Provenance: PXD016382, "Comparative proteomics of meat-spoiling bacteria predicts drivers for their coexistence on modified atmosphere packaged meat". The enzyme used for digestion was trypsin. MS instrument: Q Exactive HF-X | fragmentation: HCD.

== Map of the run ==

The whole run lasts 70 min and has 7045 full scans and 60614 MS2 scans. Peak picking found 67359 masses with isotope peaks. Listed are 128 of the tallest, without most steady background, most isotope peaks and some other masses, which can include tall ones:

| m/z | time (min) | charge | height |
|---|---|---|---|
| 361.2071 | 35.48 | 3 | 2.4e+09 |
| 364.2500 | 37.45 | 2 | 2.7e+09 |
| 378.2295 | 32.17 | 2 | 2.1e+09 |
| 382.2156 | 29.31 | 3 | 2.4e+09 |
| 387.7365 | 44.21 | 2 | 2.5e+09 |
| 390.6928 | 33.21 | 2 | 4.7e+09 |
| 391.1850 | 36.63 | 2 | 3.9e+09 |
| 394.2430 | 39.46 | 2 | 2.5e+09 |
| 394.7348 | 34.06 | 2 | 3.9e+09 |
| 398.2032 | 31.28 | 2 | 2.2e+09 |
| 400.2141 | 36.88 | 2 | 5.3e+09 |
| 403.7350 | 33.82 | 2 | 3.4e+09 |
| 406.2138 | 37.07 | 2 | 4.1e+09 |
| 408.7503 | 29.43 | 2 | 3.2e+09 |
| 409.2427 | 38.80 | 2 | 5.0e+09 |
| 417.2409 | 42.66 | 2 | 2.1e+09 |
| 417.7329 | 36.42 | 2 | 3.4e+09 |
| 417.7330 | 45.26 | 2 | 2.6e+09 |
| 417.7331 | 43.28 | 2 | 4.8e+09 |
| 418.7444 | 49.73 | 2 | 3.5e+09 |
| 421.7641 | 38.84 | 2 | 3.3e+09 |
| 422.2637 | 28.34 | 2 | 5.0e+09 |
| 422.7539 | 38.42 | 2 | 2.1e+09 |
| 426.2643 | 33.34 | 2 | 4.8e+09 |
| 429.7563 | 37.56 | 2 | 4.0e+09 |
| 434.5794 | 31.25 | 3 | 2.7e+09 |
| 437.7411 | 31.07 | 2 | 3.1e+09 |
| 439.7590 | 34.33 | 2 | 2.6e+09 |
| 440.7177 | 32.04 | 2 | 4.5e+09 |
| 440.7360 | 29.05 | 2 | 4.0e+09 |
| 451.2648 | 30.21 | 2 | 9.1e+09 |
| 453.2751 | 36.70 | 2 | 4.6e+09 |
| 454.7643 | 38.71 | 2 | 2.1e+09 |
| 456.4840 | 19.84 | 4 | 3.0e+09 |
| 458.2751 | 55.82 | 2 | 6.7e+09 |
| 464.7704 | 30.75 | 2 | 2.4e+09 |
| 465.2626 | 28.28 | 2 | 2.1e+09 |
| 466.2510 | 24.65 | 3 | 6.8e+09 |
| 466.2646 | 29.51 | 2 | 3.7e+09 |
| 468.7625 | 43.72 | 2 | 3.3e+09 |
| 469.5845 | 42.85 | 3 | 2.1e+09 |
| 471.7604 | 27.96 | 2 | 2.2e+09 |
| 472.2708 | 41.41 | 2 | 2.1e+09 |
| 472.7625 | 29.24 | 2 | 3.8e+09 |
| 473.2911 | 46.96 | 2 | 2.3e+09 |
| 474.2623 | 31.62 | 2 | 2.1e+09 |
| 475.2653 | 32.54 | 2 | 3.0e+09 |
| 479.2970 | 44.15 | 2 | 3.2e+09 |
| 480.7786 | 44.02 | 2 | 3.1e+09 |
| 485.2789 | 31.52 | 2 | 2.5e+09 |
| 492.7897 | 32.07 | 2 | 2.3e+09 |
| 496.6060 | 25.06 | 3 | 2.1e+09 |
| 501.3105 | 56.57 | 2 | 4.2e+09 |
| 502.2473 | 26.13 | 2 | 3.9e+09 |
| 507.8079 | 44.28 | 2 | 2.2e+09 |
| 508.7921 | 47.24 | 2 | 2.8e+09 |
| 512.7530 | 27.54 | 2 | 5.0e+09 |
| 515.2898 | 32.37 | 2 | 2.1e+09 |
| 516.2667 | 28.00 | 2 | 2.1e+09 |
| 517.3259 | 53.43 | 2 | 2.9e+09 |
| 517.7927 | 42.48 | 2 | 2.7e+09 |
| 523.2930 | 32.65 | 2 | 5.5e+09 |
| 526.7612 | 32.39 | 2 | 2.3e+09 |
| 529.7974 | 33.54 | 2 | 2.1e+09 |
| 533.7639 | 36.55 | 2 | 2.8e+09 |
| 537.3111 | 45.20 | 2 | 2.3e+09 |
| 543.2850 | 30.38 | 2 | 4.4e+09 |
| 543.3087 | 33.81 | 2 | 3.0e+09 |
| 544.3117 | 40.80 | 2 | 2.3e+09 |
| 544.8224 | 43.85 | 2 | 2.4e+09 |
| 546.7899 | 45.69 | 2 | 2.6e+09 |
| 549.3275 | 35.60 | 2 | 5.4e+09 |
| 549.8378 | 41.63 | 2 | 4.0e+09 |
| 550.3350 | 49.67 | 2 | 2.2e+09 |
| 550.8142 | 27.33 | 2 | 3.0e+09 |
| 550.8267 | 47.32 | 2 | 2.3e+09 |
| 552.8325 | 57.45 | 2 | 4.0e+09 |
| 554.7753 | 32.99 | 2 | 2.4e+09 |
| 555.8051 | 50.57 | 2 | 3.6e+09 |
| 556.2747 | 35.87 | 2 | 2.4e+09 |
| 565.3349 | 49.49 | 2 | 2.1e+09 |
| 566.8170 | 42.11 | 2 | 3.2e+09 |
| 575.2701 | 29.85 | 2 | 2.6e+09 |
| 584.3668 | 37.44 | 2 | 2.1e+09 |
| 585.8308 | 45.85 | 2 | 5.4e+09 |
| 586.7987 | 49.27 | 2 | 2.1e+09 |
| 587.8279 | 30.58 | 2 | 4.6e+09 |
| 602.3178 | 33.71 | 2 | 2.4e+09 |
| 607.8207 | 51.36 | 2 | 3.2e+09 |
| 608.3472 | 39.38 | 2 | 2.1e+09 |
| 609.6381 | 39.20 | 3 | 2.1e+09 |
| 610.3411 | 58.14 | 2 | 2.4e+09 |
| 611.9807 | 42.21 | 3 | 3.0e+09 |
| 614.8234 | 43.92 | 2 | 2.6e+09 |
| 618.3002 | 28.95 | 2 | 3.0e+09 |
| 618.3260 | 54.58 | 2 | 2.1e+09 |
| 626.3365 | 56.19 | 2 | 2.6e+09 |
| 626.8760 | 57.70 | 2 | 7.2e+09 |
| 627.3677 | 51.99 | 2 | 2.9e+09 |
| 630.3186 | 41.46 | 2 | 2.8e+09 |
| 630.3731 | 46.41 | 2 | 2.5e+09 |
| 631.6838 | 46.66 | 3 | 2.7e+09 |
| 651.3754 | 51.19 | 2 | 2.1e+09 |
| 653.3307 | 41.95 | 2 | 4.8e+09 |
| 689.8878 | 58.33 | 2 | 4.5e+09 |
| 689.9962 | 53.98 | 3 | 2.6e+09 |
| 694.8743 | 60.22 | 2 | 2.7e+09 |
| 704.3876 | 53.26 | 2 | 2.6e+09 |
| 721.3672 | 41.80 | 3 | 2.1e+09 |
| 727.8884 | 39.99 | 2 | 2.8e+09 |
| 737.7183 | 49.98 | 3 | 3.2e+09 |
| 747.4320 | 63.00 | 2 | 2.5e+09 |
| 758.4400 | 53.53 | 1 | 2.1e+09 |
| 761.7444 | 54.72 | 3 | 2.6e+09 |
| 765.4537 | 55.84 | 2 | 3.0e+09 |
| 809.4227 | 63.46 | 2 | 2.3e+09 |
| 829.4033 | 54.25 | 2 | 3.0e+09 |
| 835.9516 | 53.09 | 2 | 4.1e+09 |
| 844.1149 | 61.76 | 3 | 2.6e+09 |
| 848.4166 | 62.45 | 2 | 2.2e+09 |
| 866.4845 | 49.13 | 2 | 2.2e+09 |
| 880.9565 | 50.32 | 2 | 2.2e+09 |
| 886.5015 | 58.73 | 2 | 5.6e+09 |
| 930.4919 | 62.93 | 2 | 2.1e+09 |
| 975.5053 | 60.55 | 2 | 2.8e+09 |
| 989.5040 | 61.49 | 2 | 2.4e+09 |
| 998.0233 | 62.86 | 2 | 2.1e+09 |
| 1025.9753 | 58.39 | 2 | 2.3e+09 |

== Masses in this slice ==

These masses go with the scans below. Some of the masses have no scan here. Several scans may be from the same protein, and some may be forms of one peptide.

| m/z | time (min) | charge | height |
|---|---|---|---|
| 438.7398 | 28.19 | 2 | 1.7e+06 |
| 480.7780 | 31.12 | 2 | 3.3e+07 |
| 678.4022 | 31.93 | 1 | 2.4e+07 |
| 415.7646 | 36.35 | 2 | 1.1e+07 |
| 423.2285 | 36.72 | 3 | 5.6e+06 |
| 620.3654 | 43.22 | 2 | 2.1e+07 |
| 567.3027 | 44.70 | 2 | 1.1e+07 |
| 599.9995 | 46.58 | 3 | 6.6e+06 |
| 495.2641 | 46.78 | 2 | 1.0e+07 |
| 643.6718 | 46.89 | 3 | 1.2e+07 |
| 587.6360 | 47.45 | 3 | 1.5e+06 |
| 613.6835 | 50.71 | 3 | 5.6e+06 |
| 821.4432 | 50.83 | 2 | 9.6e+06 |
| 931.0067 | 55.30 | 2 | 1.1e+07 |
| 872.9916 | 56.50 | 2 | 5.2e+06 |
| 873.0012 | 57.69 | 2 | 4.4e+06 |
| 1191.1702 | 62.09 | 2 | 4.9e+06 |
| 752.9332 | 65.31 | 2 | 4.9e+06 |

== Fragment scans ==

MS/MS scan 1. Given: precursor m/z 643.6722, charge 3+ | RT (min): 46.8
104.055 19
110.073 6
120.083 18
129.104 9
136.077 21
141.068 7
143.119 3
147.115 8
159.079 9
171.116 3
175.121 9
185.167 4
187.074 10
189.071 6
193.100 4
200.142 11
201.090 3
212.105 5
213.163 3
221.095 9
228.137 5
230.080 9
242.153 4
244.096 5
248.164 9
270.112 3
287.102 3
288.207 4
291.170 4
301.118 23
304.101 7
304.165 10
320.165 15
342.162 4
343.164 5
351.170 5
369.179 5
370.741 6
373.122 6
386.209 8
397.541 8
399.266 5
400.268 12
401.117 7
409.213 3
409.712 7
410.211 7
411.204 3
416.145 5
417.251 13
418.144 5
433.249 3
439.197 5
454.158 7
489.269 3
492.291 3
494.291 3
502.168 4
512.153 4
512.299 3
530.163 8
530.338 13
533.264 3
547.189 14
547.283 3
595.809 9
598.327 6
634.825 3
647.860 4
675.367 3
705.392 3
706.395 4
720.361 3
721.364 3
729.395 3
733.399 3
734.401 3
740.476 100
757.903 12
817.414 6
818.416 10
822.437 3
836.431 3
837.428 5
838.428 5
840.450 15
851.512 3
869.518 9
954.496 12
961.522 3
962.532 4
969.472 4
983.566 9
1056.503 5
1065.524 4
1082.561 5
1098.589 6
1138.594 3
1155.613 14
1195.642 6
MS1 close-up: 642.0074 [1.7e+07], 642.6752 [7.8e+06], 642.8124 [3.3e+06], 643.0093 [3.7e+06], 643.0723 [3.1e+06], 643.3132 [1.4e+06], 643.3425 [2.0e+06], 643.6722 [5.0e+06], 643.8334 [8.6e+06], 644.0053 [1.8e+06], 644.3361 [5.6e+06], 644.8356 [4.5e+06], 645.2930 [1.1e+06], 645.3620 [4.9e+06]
Peak annotations:
- Imm-M, 104.055
- Imm-H, 110.073
- y1-18, 129.104
- Imm-Y, 136.077
- y1, 147.115
- a2, 159.079
- b2, 187.074
- y2, 248.164
- b3, 301.118
- internal GYV, 320.165
- internal DNI, 343.164
- internal IGYV, 433.249
- y4, 492.291
- y9-17^2, 533.264
- y10^2, 598.327
- y11^2, 647.860
- y12^2, 729.395
- y13^2, 757.903
- y7-18, 822.437
- y7, 840.450
- y8, 954.496
- y9-17, 1065.524
- y9, 1082.561
- y10, 1195.642
Top hit: ADNIGYVLQNPNHMITK at M+1, 99%

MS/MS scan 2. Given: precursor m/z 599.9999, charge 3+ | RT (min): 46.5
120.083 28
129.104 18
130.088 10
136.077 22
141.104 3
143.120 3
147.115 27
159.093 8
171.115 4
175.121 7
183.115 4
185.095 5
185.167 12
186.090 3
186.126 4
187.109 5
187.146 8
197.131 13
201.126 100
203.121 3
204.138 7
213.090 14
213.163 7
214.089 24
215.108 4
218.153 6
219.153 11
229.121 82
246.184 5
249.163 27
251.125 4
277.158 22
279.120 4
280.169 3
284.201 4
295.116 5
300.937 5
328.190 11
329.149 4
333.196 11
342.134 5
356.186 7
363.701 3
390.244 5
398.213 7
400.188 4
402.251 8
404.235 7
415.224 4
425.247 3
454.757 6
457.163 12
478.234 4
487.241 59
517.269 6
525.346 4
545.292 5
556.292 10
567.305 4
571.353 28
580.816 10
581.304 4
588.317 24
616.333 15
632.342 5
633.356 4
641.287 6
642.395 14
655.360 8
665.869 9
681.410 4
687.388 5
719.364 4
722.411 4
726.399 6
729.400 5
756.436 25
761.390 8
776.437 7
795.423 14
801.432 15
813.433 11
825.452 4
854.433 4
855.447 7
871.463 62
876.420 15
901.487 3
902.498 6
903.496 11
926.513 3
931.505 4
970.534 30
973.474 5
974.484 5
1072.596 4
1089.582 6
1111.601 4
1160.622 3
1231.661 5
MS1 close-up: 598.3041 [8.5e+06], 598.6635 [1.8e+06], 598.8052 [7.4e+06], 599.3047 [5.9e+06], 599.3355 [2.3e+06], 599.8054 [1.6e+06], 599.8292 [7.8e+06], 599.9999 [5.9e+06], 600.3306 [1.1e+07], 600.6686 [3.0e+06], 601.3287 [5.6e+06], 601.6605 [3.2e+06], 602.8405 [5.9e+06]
Peak annotations:
- y1, 175.121
- b7^2, 363.701
- b8-18^2, 398.213
- y3, 402.251
- b9-18^2, 454.757
- b5, 556.292
- y5, 588.317
- b6, 655.360
- y6, 687.388
- b7, 726.399
- b8-18, 795.423
- y7, 801.432
- b8, 813.433
- y8-17, 855.447
- b9, 926.513
- y10, 1072.596
- b11, 1111.601
Top hit: RANVDVASLANVADVQR, 90%

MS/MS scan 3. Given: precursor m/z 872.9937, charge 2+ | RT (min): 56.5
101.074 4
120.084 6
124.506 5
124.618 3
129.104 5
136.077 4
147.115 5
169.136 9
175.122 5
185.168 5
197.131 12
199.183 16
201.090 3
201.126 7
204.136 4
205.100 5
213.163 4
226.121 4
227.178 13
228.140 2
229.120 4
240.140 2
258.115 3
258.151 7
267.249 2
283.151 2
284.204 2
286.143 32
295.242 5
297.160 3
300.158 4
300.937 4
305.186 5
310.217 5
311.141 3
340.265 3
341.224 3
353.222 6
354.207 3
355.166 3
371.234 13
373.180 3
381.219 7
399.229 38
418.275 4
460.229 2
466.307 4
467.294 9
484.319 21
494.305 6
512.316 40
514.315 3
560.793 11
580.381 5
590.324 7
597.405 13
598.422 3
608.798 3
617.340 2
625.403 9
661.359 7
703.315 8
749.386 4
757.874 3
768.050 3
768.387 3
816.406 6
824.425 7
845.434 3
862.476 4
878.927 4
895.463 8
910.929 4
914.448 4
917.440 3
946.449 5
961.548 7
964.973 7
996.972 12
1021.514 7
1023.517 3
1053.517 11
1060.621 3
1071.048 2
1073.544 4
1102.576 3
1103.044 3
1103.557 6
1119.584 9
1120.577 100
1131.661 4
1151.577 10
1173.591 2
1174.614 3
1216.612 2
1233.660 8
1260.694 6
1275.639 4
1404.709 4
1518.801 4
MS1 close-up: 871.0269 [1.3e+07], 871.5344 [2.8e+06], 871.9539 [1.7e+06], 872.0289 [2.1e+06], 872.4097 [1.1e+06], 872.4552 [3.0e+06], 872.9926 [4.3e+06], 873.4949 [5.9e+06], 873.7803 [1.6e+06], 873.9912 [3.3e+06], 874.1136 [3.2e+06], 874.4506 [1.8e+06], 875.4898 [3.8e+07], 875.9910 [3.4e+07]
Peak annotations:
- y1-18, 129.104
- Imm-Y, 136.077
- y1, 147.115
- a2, 199.183
- internal LN(deam)-28, 201.126
- y2, 204.136
- internal PQ, 226.121
- b2, 227.178
- internal LN(deam), 229.120
- internal LN(deam)G, 286.143
- internal PQA, 297.160
- y3, 305.186
- a4, 371.234
- b4-18, 381.219
- b4, 399.229
- y4, 418.275
- a5, 484.319
- b5-18, 494.305
- b5, 512.316
- y11^2, 560.793
- y6, 590.324
- a6, 597.405
- y12^2, 617.340
- b6, 625.403
- y7, 661.359
- y8, 824.425
- y9, 895.463
- y10, 1023.517
- y11-18, 1102.576
- y11-17, 1103.557
- y11, 1120.577
- y12, 1233.660
- y15, 1518.801
Top hit: LLN(deam)GLIPQAYAGDITGK, 90%

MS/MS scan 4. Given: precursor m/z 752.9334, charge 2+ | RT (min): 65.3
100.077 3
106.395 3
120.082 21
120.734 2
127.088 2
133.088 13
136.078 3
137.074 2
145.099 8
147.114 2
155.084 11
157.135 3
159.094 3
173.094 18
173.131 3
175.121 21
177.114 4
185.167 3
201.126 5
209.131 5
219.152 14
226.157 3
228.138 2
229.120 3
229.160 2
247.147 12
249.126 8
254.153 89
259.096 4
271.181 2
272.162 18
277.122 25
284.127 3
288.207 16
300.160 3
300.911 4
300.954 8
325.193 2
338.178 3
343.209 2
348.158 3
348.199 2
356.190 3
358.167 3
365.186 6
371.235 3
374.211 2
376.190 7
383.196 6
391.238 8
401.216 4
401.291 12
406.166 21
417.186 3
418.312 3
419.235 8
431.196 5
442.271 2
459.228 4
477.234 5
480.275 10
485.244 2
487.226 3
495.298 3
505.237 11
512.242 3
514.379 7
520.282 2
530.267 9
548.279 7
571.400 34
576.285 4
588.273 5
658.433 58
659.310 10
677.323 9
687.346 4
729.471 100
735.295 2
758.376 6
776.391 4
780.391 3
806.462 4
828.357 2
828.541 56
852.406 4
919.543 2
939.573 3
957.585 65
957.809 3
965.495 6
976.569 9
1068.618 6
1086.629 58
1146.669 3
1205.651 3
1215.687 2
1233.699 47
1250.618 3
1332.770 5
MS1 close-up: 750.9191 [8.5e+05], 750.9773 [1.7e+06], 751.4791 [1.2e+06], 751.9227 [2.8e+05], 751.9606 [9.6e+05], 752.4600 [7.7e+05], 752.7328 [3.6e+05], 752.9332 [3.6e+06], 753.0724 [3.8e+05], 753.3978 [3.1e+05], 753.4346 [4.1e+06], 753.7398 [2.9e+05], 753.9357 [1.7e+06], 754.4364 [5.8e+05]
Peak annotations:
- Imm-F, 120.082
- a2, 145.099
- b2-18, 155.084
- b2, 173.094
- internal TV-28, 173.131
- y1, 175.121
- internal TV, 201.126
- internal VF-28, 219.152
- internal EV, 229.120
- internal VF, 247.147
- internal FE-28, 249.126
- b3-18, 254.153
- internal EE, 259.096
- y2-17, 271.181
- b3, 272.162
- internal FE, 277.122
- y2, 288.207
- internal EVA, 300.160
- internal TVF, 348.199
- internal EEV, 358.167
- internal SGLI, 371.235
- internal VFE, 376.190
- a4, 391.238
- y3, 401.291
- internal FEE, 406.166
- b4, 419.235
- internal VFEE, 505.237
- y4, 514.379
- a5, 520.282
- b5-18, 530.267
- b5, 548.279
- y5, 571.400
- y6, 658.433
- b6-18, 659.310
- b6, 677.323
- y7, 729.471
- b7-18, 758.376
- b7, 776.391
- y8, 828.541
- y9-18, 939.573
- y9, 957.585
- y10-18, 1068.618
- y10, 1086.629
- y11-18, 1215.687
- y11, 1233.699
- y12, 1332.770
Top hit: ATVFEEVASGLILR, 99%
Probable second peptide in the scan: MDIGIGLFGLGTVGR, charge 2, m/z 753.42; its peaks: b4 417.186, y8 806.462, y9 919.543, y10 976.569

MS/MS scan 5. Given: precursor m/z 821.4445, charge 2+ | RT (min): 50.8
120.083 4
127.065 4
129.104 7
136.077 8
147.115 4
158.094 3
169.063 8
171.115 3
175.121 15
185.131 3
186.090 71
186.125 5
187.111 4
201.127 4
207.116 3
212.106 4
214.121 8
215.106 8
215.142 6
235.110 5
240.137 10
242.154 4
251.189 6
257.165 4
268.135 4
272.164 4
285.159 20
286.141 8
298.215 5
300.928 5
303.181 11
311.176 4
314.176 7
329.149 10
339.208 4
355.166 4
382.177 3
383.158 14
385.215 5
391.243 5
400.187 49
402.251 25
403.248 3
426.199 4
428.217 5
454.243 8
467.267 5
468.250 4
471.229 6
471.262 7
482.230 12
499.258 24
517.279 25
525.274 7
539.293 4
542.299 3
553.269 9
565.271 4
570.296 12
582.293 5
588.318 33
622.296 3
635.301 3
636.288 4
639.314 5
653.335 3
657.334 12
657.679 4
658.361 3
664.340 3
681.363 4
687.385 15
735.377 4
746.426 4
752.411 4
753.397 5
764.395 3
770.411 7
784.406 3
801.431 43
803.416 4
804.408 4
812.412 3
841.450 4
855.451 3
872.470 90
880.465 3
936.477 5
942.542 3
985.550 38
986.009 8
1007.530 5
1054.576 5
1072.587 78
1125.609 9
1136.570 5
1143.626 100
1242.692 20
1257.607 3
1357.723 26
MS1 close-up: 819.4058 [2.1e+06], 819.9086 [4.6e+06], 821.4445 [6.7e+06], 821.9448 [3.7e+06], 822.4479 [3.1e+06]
Against scan 2, this peptide measures about 156.10 Da lighter. Shared peaks include that scan's y1, y3, y5, y6, y7 and y10. Shifted by that mass: that scan's b5 to 400.187 (b4 here), b6 to 499.258 (b5 here), b7 to 570.296 (b6 here), b8 to 657.334 (b7 here), b9 to 770.411 (b8 here).
Peak annotations:
- a2, 158.094
- b2-17, 169.063
- internal VA, 171.115
- y1, 175.121
- internal LA, 185.131
- b2, 186.090
- internal NV-28, 186.125
- internal VD-28, 187.111
- internal SL, 201.127
- internal NV, 214.121
- internal VD, 215.106
- a3, 257.165
- b3-17, 268.135
- internal ASL, 272.164
- b3, 285.159
- internal DVA, 286.141
- y2, 303.181
- internal VDV, 314.176
- internal NVD, 329.149
- b4-18, 382.177
- b4-17, 383.158
- internal VDVA, 385.215
- b4, 400.187
- y3, 402.251
- internal NVDV, 428.217
- a5, 471.262
- b5-17, 482.230
- b5, 499.258
- y4, 517.279
- a6, 542.299
- b6-17, 553.269
- b6, 570.296
- y5, 588.318
- b7-18, 639.314
- b7, 657.334
- y6, 687.385
- b8, 770.411
- y7-17, 784.406
- y7, 801.431
- b9, 841.450
- y8-17, 855.451
- y8, 872.470
- y9, 985.550
- y10-18, 1054.576
- y10, 1072.587
- b12, 1125.609
- y11, 1143.626
- y12, 1242.692
- y13, 1357.723
Top hit: ANVDVASLANVADVQR, 99%

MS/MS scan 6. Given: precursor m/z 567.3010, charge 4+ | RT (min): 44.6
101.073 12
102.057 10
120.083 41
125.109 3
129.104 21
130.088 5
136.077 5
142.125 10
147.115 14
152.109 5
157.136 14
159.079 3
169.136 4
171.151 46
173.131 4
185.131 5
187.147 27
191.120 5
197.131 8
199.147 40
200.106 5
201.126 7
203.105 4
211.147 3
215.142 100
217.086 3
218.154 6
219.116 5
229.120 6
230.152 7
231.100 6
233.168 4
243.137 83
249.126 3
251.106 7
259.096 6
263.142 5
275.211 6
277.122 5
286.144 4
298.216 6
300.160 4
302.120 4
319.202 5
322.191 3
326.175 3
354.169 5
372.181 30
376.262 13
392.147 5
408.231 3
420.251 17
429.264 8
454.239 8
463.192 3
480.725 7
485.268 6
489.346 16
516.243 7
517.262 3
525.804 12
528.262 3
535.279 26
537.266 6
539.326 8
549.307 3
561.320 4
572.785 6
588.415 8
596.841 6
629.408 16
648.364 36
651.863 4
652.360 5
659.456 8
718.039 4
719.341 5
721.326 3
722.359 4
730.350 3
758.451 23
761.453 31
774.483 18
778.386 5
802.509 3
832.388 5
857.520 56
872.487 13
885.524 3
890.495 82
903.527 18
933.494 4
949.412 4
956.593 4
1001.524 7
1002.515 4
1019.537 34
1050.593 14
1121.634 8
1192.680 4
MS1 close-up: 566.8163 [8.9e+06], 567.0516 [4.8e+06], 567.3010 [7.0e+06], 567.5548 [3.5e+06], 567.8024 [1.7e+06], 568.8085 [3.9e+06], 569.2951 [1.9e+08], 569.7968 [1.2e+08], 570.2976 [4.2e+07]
Peak annotations: no assignments
Top hit: not identified

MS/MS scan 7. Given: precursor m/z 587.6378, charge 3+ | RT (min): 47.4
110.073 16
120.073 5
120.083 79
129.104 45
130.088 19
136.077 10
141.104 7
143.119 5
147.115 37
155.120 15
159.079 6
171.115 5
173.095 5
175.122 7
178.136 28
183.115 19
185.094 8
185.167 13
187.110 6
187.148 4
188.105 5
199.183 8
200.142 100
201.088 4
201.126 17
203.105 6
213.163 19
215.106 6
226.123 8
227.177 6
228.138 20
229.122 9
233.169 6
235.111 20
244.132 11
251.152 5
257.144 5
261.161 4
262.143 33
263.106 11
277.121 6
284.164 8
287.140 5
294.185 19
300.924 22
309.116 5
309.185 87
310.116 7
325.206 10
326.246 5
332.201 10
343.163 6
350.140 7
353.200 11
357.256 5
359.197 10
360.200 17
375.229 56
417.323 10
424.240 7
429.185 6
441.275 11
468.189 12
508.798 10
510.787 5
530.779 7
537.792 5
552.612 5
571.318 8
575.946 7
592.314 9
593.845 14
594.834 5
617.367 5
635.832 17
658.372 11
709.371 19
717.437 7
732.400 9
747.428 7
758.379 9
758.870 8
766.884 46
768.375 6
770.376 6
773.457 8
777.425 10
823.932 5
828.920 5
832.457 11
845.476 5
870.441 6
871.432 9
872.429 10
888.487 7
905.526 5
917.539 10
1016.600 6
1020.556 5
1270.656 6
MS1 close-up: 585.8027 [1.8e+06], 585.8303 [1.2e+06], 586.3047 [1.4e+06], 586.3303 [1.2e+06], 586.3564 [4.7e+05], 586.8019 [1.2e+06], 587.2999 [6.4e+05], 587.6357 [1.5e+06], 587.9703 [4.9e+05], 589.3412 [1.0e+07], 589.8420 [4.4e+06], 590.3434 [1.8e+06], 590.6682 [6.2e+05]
Peak annotations:
- Imm-F, 120.083
- y1-18, 129.104
- y1-17, 130.088
- Imm-Y, 136.077
- y1, 147.115
- a2, 200.142
- b2, 228.138
- y2, 294.185
- y5^2, 332.201
- b3, 343.163
- internal DFS, 350.140
- y8^2, 510.787
- y9^2, 592.314
- y10^2, 635.832
- y11^2, 709.371
- y12-17^2, 758.379
- y12^2, 766.884
- y6, 777.425
- y7-17, 888.487
- y7, 905.526
- y8, 1020.556
- y10, 1270.656
Top hit: NIDFSYDKNQQLFK at M+1, 99%

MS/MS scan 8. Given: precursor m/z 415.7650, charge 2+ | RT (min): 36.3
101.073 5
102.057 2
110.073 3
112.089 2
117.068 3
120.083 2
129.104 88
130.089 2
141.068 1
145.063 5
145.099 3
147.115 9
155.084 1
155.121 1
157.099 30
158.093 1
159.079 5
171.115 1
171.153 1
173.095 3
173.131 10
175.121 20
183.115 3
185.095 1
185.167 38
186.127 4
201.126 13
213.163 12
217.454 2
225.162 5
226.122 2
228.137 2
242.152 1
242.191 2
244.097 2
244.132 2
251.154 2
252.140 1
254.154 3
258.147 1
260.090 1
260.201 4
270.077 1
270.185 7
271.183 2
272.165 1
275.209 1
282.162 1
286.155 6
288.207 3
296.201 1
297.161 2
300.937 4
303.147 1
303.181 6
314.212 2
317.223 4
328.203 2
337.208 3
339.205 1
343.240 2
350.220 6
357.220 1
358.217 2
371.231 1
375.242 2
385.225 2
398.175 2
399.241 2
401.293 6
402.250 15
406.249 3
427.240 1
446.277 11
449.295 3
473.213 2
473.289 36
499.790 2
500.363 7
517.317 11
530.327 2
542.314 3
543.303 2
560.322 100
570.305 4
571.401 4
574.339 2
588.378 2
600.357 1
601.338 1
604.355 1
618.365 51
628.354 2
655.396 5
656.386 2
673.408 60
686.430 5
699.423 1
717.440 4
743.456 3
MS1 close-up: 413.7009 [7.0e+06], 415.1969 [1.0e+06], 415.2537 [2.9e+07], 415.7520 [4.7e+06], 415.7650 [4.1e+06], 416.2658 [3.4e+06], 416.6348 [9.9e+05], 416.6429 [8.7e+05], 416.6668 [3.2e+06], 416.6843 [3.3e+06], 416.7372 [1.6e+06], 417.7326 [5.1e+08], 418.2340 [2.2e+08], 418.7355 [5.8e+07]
Peak annotations:
- Imm-R-17, 112.089
- y1-17, 158.093
- y1, 175.121
- a2, 185.167
- b2, 213.163
- internal TAA-18, 226.122
- internal TAA, 244.132
- internal VTA-18, 254.154
- y2-17, 271.183
- internal VTA, 272.165
- y2, 288.207
- b3-18, 296.201
- b3, 314.212
- y7-18^2, 350.220
- y3-17, 358.217
- y3, 375.242
- y4, 446.277
- y5, 517.317
- y6-18, 600.357
- y6-17, 601.338
- y6, 618.365
- y7-18, 699.423
- y7, 717.440
Top hit: LVTAASLR, 99%

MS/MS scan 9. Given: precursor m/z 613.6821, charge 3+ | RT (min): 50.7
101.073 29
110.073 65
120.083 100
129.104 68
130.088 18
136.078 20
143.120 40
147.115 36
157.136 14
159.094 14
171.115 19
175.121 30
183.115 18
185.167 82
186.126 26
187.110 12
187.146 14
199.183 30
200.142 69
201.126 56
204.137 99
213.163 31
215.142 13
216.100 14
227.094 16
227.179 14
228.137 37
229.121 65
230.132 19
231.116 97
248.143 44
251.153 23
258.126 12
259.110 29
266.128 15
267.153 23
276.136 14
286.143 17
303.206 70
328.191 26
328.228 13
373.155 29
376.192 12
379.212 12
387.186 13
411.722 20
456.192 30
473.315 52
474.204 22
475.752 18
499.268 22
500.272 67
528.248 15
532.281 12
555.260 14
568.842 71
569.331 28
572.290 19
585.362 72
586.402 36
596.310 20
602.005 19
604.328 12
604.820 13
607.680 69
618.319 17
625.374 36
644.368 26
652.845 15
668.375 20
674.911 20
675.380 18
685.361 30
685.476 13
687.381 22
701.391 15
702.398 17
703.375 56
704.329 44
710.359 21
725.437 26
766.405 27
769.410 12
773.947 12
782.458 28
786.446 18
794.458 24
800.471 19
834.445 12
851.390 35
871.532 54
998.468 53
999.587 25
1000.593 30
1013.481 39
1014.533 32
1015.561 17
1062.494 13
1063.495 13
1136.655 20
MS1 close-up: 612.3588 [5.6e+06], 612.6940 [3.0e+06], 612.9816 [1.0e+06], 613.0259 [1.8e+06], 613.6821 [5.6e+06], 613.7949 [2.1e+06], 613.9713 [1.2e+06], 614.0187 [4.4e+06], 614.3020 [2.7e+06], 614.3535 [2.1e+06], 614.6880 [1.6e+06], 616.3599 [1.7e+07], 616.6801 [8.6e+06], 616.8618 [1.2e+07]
Peak annotations:
- a1, 101.073
- Imm-H, 110.073
- Imm-F, 120.083
- y1-18, 129.104
- y1-17, 130.088
- y1, 147.115
- y2-18, 186.126
- y2-17, 187.110
- y2, 204.137
- a2, 248.143
- b2-18, 258.126
- b2-17, 259.110
- b2, 276.136
- internal GEV, 286.143
- y3, 303.206
- b3-17, 373.155
- internal IHQ, 379.212
- b7-18^2, 411.722
- y5, 473.315
- b4-17, 474.204
- b8-18^2, 475.752
- y11^2, 568.842
- b5-18, 572.290
- y6, 586.402
- precursor-18^3, 607.680
- b11-18^2, 618.319
- y12^2, 625.374
- y13^2, 674.911
- y7, 685.476
- b6, 703.375
- y14^2, 725.437
- y15-17^2, 773.947
- y15^2, 782.458
- y9, 871.532
- y10, 999.587
- y10 M+1, 1000.593
- y11, 1136.655
Top hit: QFNTVIHQGEVLGIVGK, 99%
Probable second peptide in the scan: VEFFGDEIDR, charge 2, m/z 613.80; its peaks: y1 175.121, b2 229.121, b3 376.192, y4 532.281, y6 704.329, y8 998.468

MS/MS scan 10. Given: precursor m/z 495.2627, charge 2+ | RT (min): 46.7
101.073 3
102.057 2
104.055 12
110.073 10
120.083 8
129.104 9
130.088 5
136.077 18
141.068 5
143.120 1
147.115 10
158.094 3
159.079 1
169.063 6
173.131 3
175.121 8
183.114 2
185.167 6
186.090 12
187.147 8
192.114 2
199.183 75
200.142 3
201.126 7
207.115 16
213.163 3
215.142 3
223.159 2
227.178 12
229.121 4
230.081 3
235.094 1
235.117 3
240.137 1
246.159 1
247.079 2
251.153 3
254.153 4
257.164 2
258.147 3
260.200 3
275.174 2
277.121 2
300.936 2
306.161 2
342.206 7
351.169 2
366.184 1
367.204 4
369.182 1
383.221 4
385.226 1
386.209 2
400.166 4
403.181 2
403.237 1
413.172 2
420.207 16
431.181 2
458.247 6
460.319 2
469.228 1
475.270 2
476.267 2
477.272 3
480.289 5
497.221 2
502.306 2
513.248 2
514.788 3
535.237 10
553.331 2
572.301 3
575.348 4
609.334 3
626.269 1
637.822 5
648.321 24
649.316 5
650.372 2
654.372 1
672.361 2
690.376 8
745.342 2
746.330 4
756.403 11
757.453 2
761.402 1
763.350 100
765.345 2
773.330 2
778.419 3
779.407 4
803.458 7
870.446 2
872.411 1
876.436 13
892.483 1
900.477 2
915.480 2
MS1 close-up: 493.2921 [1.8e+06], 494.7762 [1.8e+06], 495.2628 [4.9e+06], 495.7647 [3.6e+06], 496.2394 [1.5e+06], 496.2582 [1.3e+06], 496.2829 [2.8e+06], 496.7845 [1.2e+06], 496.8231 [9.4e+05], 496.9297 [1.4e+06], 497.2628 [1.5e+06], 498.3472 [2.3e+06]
Peak annotations:
- Imm-M, 104.055
- y1-17, 158.094
- y1, 175.121
- a2, 199.183
- internal ID-28, 201.126
- b2, 227.178
- internal ID, 229.121
- internal DN, 230.081
- y2, 306.161
- b3, 342.206
- y3-17, 403.181
- y3, 420.207
- y4, 535.237
- y5, 648.321
- y6-18, 745.342
- y6-17, 746.330
- y6, 763.350
- y7, 876.436
Top hit: LIDLDNMR, 99%
Probable second peptide in the scan: AYFEIGYK, charge 2, m/z 495.76; its peaks: y1 147.115, y3 367.204, y4 480.289, y5 609.334, y6 756.403

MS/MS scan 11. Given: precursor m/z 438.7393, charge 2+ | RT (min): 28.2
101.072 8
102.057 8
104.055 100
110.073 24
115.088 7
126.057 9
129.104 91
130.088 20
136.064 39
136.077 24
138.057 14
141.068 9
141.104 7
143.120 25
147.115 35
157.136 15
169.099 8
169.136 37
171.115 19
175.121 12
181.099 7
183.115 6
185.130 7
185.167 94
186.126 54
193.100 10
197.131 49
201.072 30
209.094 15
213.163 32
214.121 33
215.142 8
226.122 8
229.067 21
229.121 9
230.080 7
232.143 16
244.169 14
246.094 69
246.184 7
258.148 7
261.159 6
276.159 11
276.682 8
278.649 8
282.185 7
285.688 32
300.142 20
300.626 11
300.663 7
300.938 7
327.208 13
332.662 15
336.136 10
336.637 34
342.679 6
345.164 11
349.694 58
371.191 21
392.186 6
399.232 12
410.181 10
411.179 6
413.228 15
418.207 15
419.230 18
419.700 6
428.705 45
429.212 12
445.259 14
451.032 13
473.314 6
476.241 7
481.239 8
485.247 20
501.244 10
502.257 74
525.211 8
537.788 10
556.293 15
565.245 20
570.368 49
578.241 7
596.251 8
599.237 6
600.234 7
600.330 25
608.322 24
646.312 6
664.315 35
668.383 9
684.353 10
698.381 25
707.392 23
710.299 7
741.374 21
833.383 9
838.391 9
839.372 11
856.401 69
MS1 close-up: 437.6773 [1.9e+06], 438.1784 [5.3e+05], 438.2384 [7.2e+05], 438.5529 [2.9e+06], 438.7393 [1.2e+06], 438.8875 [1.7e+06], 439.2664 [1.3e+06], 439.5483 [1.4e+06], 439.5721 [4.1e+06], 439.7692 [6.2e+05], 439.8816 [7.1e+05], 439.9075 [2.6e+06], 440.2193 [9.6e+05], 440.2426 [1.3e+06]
Peak annotations:
- Imm-M, 104.055
- y1, 175.121
- a2, 185.167
- b2, 213.163
- y2, 232.143
- y6-64^2, 300.663
- y6^2, 332.662
- y4, 418.207
- y5-64, 501.244
- y5, 565.245
- y6, 664.315
- b7-18, 684.353
Top hit: VIVM(ox)ADGR, 98%

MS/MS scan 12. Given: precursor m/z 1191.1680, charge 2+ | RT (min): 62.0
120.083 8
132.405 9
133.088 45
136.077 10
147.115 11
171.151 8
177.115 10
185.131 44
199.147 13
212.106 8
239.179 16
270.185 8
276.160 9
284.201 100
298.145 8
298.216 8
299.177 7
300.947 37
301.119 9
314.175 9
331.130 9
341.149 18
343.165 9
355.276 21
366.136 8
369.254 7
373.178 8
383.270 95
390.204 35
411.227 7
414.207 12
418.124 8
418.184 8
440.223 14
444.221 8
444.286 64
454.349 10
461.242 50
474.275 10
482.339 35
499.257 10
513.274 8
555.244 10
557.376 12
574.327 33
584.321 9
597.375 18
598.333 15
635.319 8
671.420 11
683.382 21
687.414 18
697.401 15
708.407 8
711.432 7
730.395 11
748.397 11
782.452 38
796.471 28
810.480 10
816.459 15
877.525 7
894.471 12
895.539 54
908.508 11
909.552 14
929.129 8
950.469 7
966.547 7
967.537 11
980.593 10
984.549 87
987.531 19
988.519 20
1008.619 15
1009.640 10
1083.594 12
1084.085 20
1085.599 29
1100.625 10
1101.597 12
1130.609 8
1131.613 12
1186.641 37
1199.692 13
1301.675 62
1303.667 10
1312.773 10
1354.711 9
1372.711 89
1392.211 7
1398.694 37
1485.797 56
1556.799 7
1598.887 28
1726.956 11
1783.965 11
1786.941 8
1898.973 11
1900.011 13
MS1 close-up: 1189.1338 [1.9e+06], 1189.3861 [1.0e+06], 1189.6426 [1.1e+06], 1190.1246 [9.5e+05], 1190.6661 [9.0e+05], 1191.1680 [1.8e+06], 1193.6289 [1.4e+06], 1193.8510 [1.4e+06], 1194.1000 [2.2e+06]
Peak annotations:
- y1, 147.115
- internal VV-28, 171.151
- b2, 185.131
- internal VV, 199.147
- y2, 276.160
- b3, 284.201
- internal PAE, 298.145
- internal VVV, 298.216
- internal GQL, 299.177
- internal DGQ, 301.119
- internal VVD, 314.175
- a4, 355.276
- y3-17, 373.178
- b4, 383.270
- y3, 390.204
- internal PAEL, 411.227
- internal DGQL, 414.207
- y4, 461.242
- b5, 482.339
- y5, 574.327
- b6, 597.375
- y6, 687.414
- b8, 782.452
- y7, 816.459
- b9-18, 877.525
- b9, 895.539
- y9-18, 966.547
- y9, 984.549
- b10, 1008.619
- y10, 1085.599
- y11, 1186.641
- y12, 1301.675
- y13-18, 1354.711
- y13, 1372.711
- y14, 1485.797
- y15, 1598.887
- y16, 1726.956
- y17, 1783.965
Top hit: ALVVVDGQLLADTTPAELLANEK at M+1, 99%

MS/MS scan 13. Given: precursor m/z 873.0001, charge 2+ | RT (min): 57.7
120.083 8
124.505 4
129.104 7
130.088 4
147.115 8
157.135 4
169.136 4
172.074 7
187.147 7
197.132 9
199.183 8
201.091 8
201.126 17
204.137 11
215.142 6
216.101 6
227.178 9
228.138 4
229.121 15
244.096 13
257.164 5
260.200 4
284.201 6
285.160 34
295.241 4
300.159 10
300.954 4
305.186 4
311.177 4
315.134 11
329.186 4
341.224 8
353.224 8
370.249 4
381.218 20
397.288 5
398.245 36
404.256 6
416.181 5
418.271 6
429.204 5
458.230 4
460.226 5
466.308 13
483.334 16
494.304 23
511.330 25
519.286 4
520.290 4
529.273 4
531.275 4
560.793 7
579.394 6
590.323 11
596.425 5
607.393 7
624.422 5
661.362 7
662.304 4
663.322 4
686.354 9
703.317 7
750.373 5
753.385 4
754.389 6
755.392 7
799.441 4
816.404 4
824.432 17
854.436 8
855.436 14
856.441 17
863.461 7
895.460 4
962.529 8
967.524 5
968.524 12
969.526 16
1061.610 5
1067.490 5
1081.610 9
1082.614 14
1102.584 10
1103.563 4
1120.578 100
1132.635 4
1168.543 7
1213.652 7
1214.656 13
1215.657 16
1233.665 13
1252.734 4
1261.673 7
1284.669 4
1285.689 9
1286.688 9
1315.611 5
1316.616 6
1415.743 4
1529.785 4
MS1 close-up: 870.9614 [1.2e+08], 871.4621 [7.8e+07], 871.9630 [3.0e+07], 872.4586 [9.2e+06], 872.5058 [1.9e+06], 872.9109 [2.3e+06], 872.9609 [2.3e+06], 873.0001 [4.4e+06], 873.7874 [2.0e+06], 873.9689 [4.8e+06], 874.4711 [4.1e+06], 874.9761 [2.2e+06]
Peak annotations:
- y1-18, 129.104
- y1-17, 130.088
- y1, 147.115
- a2, 199.183
- y2, 204.137
- b2, 227.178
- internal AGD, 244.096
- internal GLI, 284.201
- internal LNG, 285.160
- y3, 305.186
- b3, 341.224
- a4, 370.249
- b4-17, 381.218
- b4, 398.245
- y4, 418.271
- internal PQAY, 460.226
- a5, 483.334
- b5-17, 494.304
- b5, 511.330
- y11^2, 560.793
- y6, 590.323
- a6, 596.425
- b6-17, 607.393
- b6, 624.422
- y7, 661.362
- y8, 824.432
- y9, 895.460
- y11, 1120.578
- y12-18, 1215.657
- y12, 1233.665
Top hit: LLNGLIPQAYAGDITGK at M+1, 99%

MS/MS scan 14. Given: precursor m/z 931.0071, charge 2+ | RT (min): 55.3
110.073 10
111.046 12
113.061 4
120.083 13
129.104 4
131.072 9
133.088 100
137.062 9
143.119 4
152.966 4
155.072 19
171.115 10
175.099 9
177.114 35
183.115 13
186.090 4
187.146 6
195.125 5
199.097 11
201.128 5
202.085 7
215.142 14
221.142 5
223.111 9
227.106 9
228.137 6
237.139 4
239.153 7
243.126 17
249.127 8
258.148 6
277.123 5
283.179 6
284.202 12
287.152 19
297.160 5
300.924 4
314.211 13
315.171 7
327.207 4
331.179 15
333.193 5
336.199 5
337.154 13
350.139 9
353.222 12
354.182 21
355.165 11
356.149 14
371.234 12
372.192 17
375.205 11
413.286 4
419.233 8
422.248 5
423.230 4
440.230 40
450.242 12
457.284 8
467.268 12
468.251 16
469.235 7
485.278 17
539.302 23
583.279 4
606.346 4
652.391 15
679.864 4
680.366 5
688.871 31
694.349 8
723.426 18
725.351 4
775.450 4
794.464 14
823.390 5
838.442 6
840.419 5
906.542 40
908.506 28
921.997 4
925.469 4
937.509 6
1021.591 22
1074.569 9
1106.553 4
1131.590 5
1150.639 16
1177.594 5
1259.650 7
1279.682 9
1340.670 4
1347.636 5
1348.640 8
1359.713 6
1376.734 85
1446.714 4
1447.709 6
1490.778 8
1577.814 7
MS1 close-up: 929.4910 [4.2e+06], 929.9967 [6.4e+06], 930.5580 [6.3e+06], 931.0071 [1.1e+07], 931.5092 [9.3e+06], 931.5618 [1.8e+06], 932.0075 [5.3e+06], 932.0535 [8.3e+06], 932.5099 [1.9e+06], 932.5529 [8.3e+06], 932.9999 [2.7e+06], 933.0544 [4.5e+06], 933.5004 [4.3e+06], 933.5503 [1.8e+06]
Peak annotations:
- Imm-H, 110.073
- a2, 143.119
- b2, 171.115
- y2-18, 228.137
- internal GIS, 258.148
- b3, 284.202
- internal ISN-18, 297.160
- internal ISN, 315.171
- b4-18, 353.222
- internal PEE, 356.149
- b4, 371.234
- internal GISN, 372.192
- y4, 440.230
- a5, 457.284
- b5-18, 467.268
- b5-17, 468.251
- internal PEEL, 469.235
- b5, 485.278
- y5, 539.302
- internal PEELN, 583.279
- y6, 652.391
- y13-18^2, 679.864
- y13-18^2 M+1, 680.366
- y13^2, 688.871
- b7-17, 694.349
- y7, 723.426
- y8, 794.464
- b8-17, 823.390
- b8, 840.419
- y9, 908.506
- precursor-18^2, 921.997
- y10, 1021.591
- y11, 1150.639
- y12, 1279.682
- y13-17, 1359.713
- y13, 1376.734
- y14, 1490.778
- y15, 1577.814
Top hit: LGISNPEELNAAIVHGQV, 99%

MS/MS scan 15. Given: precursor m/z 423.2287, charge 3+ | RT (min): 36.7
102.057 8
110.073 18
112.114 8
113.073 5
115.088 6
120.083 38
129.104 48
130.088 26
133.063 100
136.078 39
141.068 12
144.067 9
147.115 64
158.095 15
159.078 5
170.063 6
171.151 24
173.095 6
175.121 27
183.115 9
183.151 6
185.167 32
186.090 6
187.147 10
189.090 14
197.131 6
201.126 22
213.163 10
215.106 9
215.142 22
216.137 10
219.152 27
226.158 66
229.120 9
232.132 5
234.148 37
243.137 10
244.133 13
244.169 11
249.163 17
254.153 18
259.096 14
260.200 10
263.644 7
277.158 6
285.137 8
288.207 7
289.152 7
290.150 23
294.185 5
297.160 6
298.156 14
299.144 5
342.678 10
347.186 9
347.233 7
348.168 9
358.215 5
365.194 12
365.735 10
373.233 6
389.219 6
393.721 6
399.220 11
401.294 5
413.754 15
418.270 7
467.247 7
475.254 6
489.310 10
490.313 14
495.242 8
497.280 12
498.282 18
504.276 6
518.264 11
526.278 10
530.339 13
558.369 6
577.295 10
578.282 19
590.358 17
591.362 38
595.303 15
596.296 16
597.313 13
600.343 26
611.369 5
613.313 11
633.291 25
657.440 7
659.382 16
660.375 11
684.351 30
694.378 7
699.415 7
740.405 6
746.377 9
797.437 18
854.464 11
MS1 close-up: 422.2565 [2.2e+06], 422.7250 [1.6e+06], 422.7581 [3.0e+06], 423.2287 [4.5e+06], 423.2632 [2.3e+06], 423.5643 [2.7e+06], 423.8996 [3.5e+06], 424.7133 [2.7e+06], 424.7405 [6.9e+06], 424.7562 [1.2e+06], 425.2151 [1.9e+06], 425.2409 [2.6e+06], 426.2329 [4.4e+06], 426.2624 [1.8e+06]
Peak annotations:
- Imm-E, 102.057
- Imm-H, 110.073
- y1-17, 158.095
- y1, 175.121
- a2, 215.142
- b2, 243.137
- y4^2, 263.644
- y2, 290.150
- y6^2, 342.678
- y3, 389.219
- y7^2, 399.220
- y9-18^2, 504.276
- y4, 526.278
- y5, 597.313
- y6, 684.351
- y7, 797.437
Top hit: IEEVLSAHVDR, 90%

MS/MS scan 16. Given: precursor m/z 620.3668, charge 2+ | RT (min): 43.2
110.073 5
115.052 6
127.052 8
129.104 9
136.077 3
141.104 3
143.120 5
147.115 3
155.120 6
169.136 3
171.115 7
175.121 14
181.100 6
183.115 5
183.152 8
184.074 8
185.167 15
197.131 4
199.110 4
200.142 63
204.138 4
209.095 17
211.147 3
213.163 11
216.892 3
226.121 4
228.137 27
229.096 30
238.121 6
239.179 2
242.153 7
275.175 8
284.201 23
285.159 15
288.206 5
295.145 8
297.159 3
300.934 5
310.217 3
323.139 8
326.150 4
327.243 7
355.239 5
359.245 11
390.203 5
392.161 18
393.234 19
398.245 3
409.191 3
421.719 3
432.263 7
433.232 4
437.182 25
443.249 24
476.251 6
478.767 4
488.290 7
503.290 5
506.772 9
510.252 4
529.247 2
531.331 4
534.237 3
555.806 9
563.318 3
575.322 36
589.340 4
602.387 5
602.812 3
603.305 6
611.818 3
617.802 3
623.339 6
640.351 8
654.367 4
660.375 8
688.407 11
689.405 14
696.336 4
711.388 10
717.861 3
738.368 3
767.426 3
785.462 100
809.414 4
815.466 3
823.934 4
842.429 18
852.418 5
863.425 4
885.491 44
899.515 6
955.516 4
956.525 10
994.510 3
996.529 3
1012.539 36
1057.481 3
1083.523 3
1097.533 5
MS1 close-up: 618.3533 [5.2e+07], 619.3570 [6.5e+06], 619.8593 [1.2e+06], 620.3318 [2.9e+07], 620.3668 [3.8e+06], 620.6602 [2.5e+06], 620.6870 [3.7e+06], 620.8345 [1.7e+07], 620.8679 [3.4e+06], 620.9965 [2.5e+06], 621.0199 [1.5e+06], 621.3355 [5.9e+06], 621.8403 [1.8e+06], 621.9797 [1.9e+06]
Peak annotations:
- y1-18, 129.104
- a2, 143.120
- y1, 147.115
- b2, 171.115
- y2, 275.175
- b3, 284.201
- a4, 327.243
- b4, 355.239
- y9^2, 443.249
- y5, 476.251
- y10^2, 478.767
- y6, 589.340
- y7, 660.375
- y9, 885.491
- y10, 956.525
Top hit: LGLAPQALSGGQK, 99%
Probable second peptide in the scan: NIGIMAHIDAGK, charge 2, m/z 620.34; its peaks: y2 204.138, b2 228.137, b3 285.159, y4 390.203, b4 398.245, y5 503.290, y6 640.351, y7 711.388, y8 842.429, y9 955.516, y10 1012.539

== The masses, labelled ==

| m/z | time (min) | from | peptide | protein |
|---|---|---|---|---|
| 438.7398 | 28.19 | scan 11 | VIVM(ox)ADGR | Duplicated ATPase component MtsB of energizing module of methionine-regulated ECF transporter (A0ABM9V774) |
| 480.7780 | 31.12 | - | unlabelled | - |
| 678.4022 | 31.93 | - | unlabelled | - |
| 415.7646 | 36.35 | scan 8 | LVTAASLR | Duplicated ATPase component MtsB of energizing module of methionine-regulated ECF transporter (A0ABM9V774) |
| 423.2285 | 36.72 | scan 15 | IEEVLSAHVDR | Duplicated ATPase component MtsB of energizing module of methionine-regulated ECF transporter (A0ABM9V774) |
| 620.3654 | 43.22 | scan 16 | LGLAPQALSGGQK | Duplicated ATPase component MtsB of energizing module of methionine-regulated ECF transporter (A0ABM9V774) |
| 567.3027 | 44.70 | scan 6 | unlabelled | - |
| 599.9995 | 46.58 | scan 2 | RANVDVASLANVADVQR | Duplicated ATPase component MtsB of energizing module of methionine-regulated ECF transporter (A0ABM9V774) |
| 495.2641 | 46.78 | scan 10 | LIDLDNMR | Duplicated ATPase component MtsB of energizing module of methionine-regulated ECF transporter (A0ABM9V774) |
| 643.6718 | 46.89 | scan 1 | ADNIGYVLQNPNHMITK at M+1 | Duplicated ATPase component MtsB of energizing module of methionine-regulated ECF transporter (A0ABM9V774) |
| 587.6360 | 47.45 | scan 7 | NIDFSYDKNQQLFK at M+1 | Duplicated ATPase component MtsB of energizing module of methionine-regulated ECF transporter (A0ABM9V774) |
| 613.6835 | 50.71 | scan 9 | QFNTVIHQGEVLGIVGK | Duplicated ATPase component MtsB of energizing module of methionine-regulated ECF transporter (A0ABM9V774) |
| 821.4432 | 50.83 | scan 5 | ANVDVASLANVADVQR | Duplicated ATPase component MtsB of energizing module of methionine-regulated ECF transporter (A0ABM9V774) |
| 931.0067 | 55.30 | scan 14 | LGISNPEELNAAIVHGQV | Duplicated ATPase component MtsB of energizing module of methionine-regulated ECF transporter (A0ABM9V774) |
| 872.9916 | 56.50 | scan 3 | LLN(deam)GLIPQAYAGDITGK | Duplicated ATPase component MtsB of energizing module of methionine-regulated ECF transporter (A0ABM9V774) |
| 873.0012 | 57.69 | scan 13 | LLNGLIPQAYAGDITGK at M+1 | Duplicated ATPase component MtsB of energizing module of methionine-regulated ECF transporter (A0ABM9V774) |
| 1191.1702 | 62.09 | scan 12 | ALVVVDGQLLADTTPAELLANEK at M+1 | Duplicated ATPase component MtsB of energizing module of methionine-regulated ECF transporter (A0ABM9V774) |
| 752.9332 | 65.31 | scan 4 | ATVFEEVASGLILR | Duplicated ATPase component MtsB of energizing module of methionine-regulated ECF transporter (A0ABM9V774) |

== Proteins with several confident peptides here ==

- Scans 1, 2, 3, 4, 5, 7, 8, 9, 10, 11, 12, 13, 14, 15 and 16: 14 peptides of Duplicated ATPase component MtsB of energizing module of methionine-regulated ECF transporter (C122C_1589, A0ABM9V774). These scans cover residues 52-68, 139-151, 206-224, 256-272, 303-333, 372-402, 419-426, 503-533 and 544-561 of its 561 residues.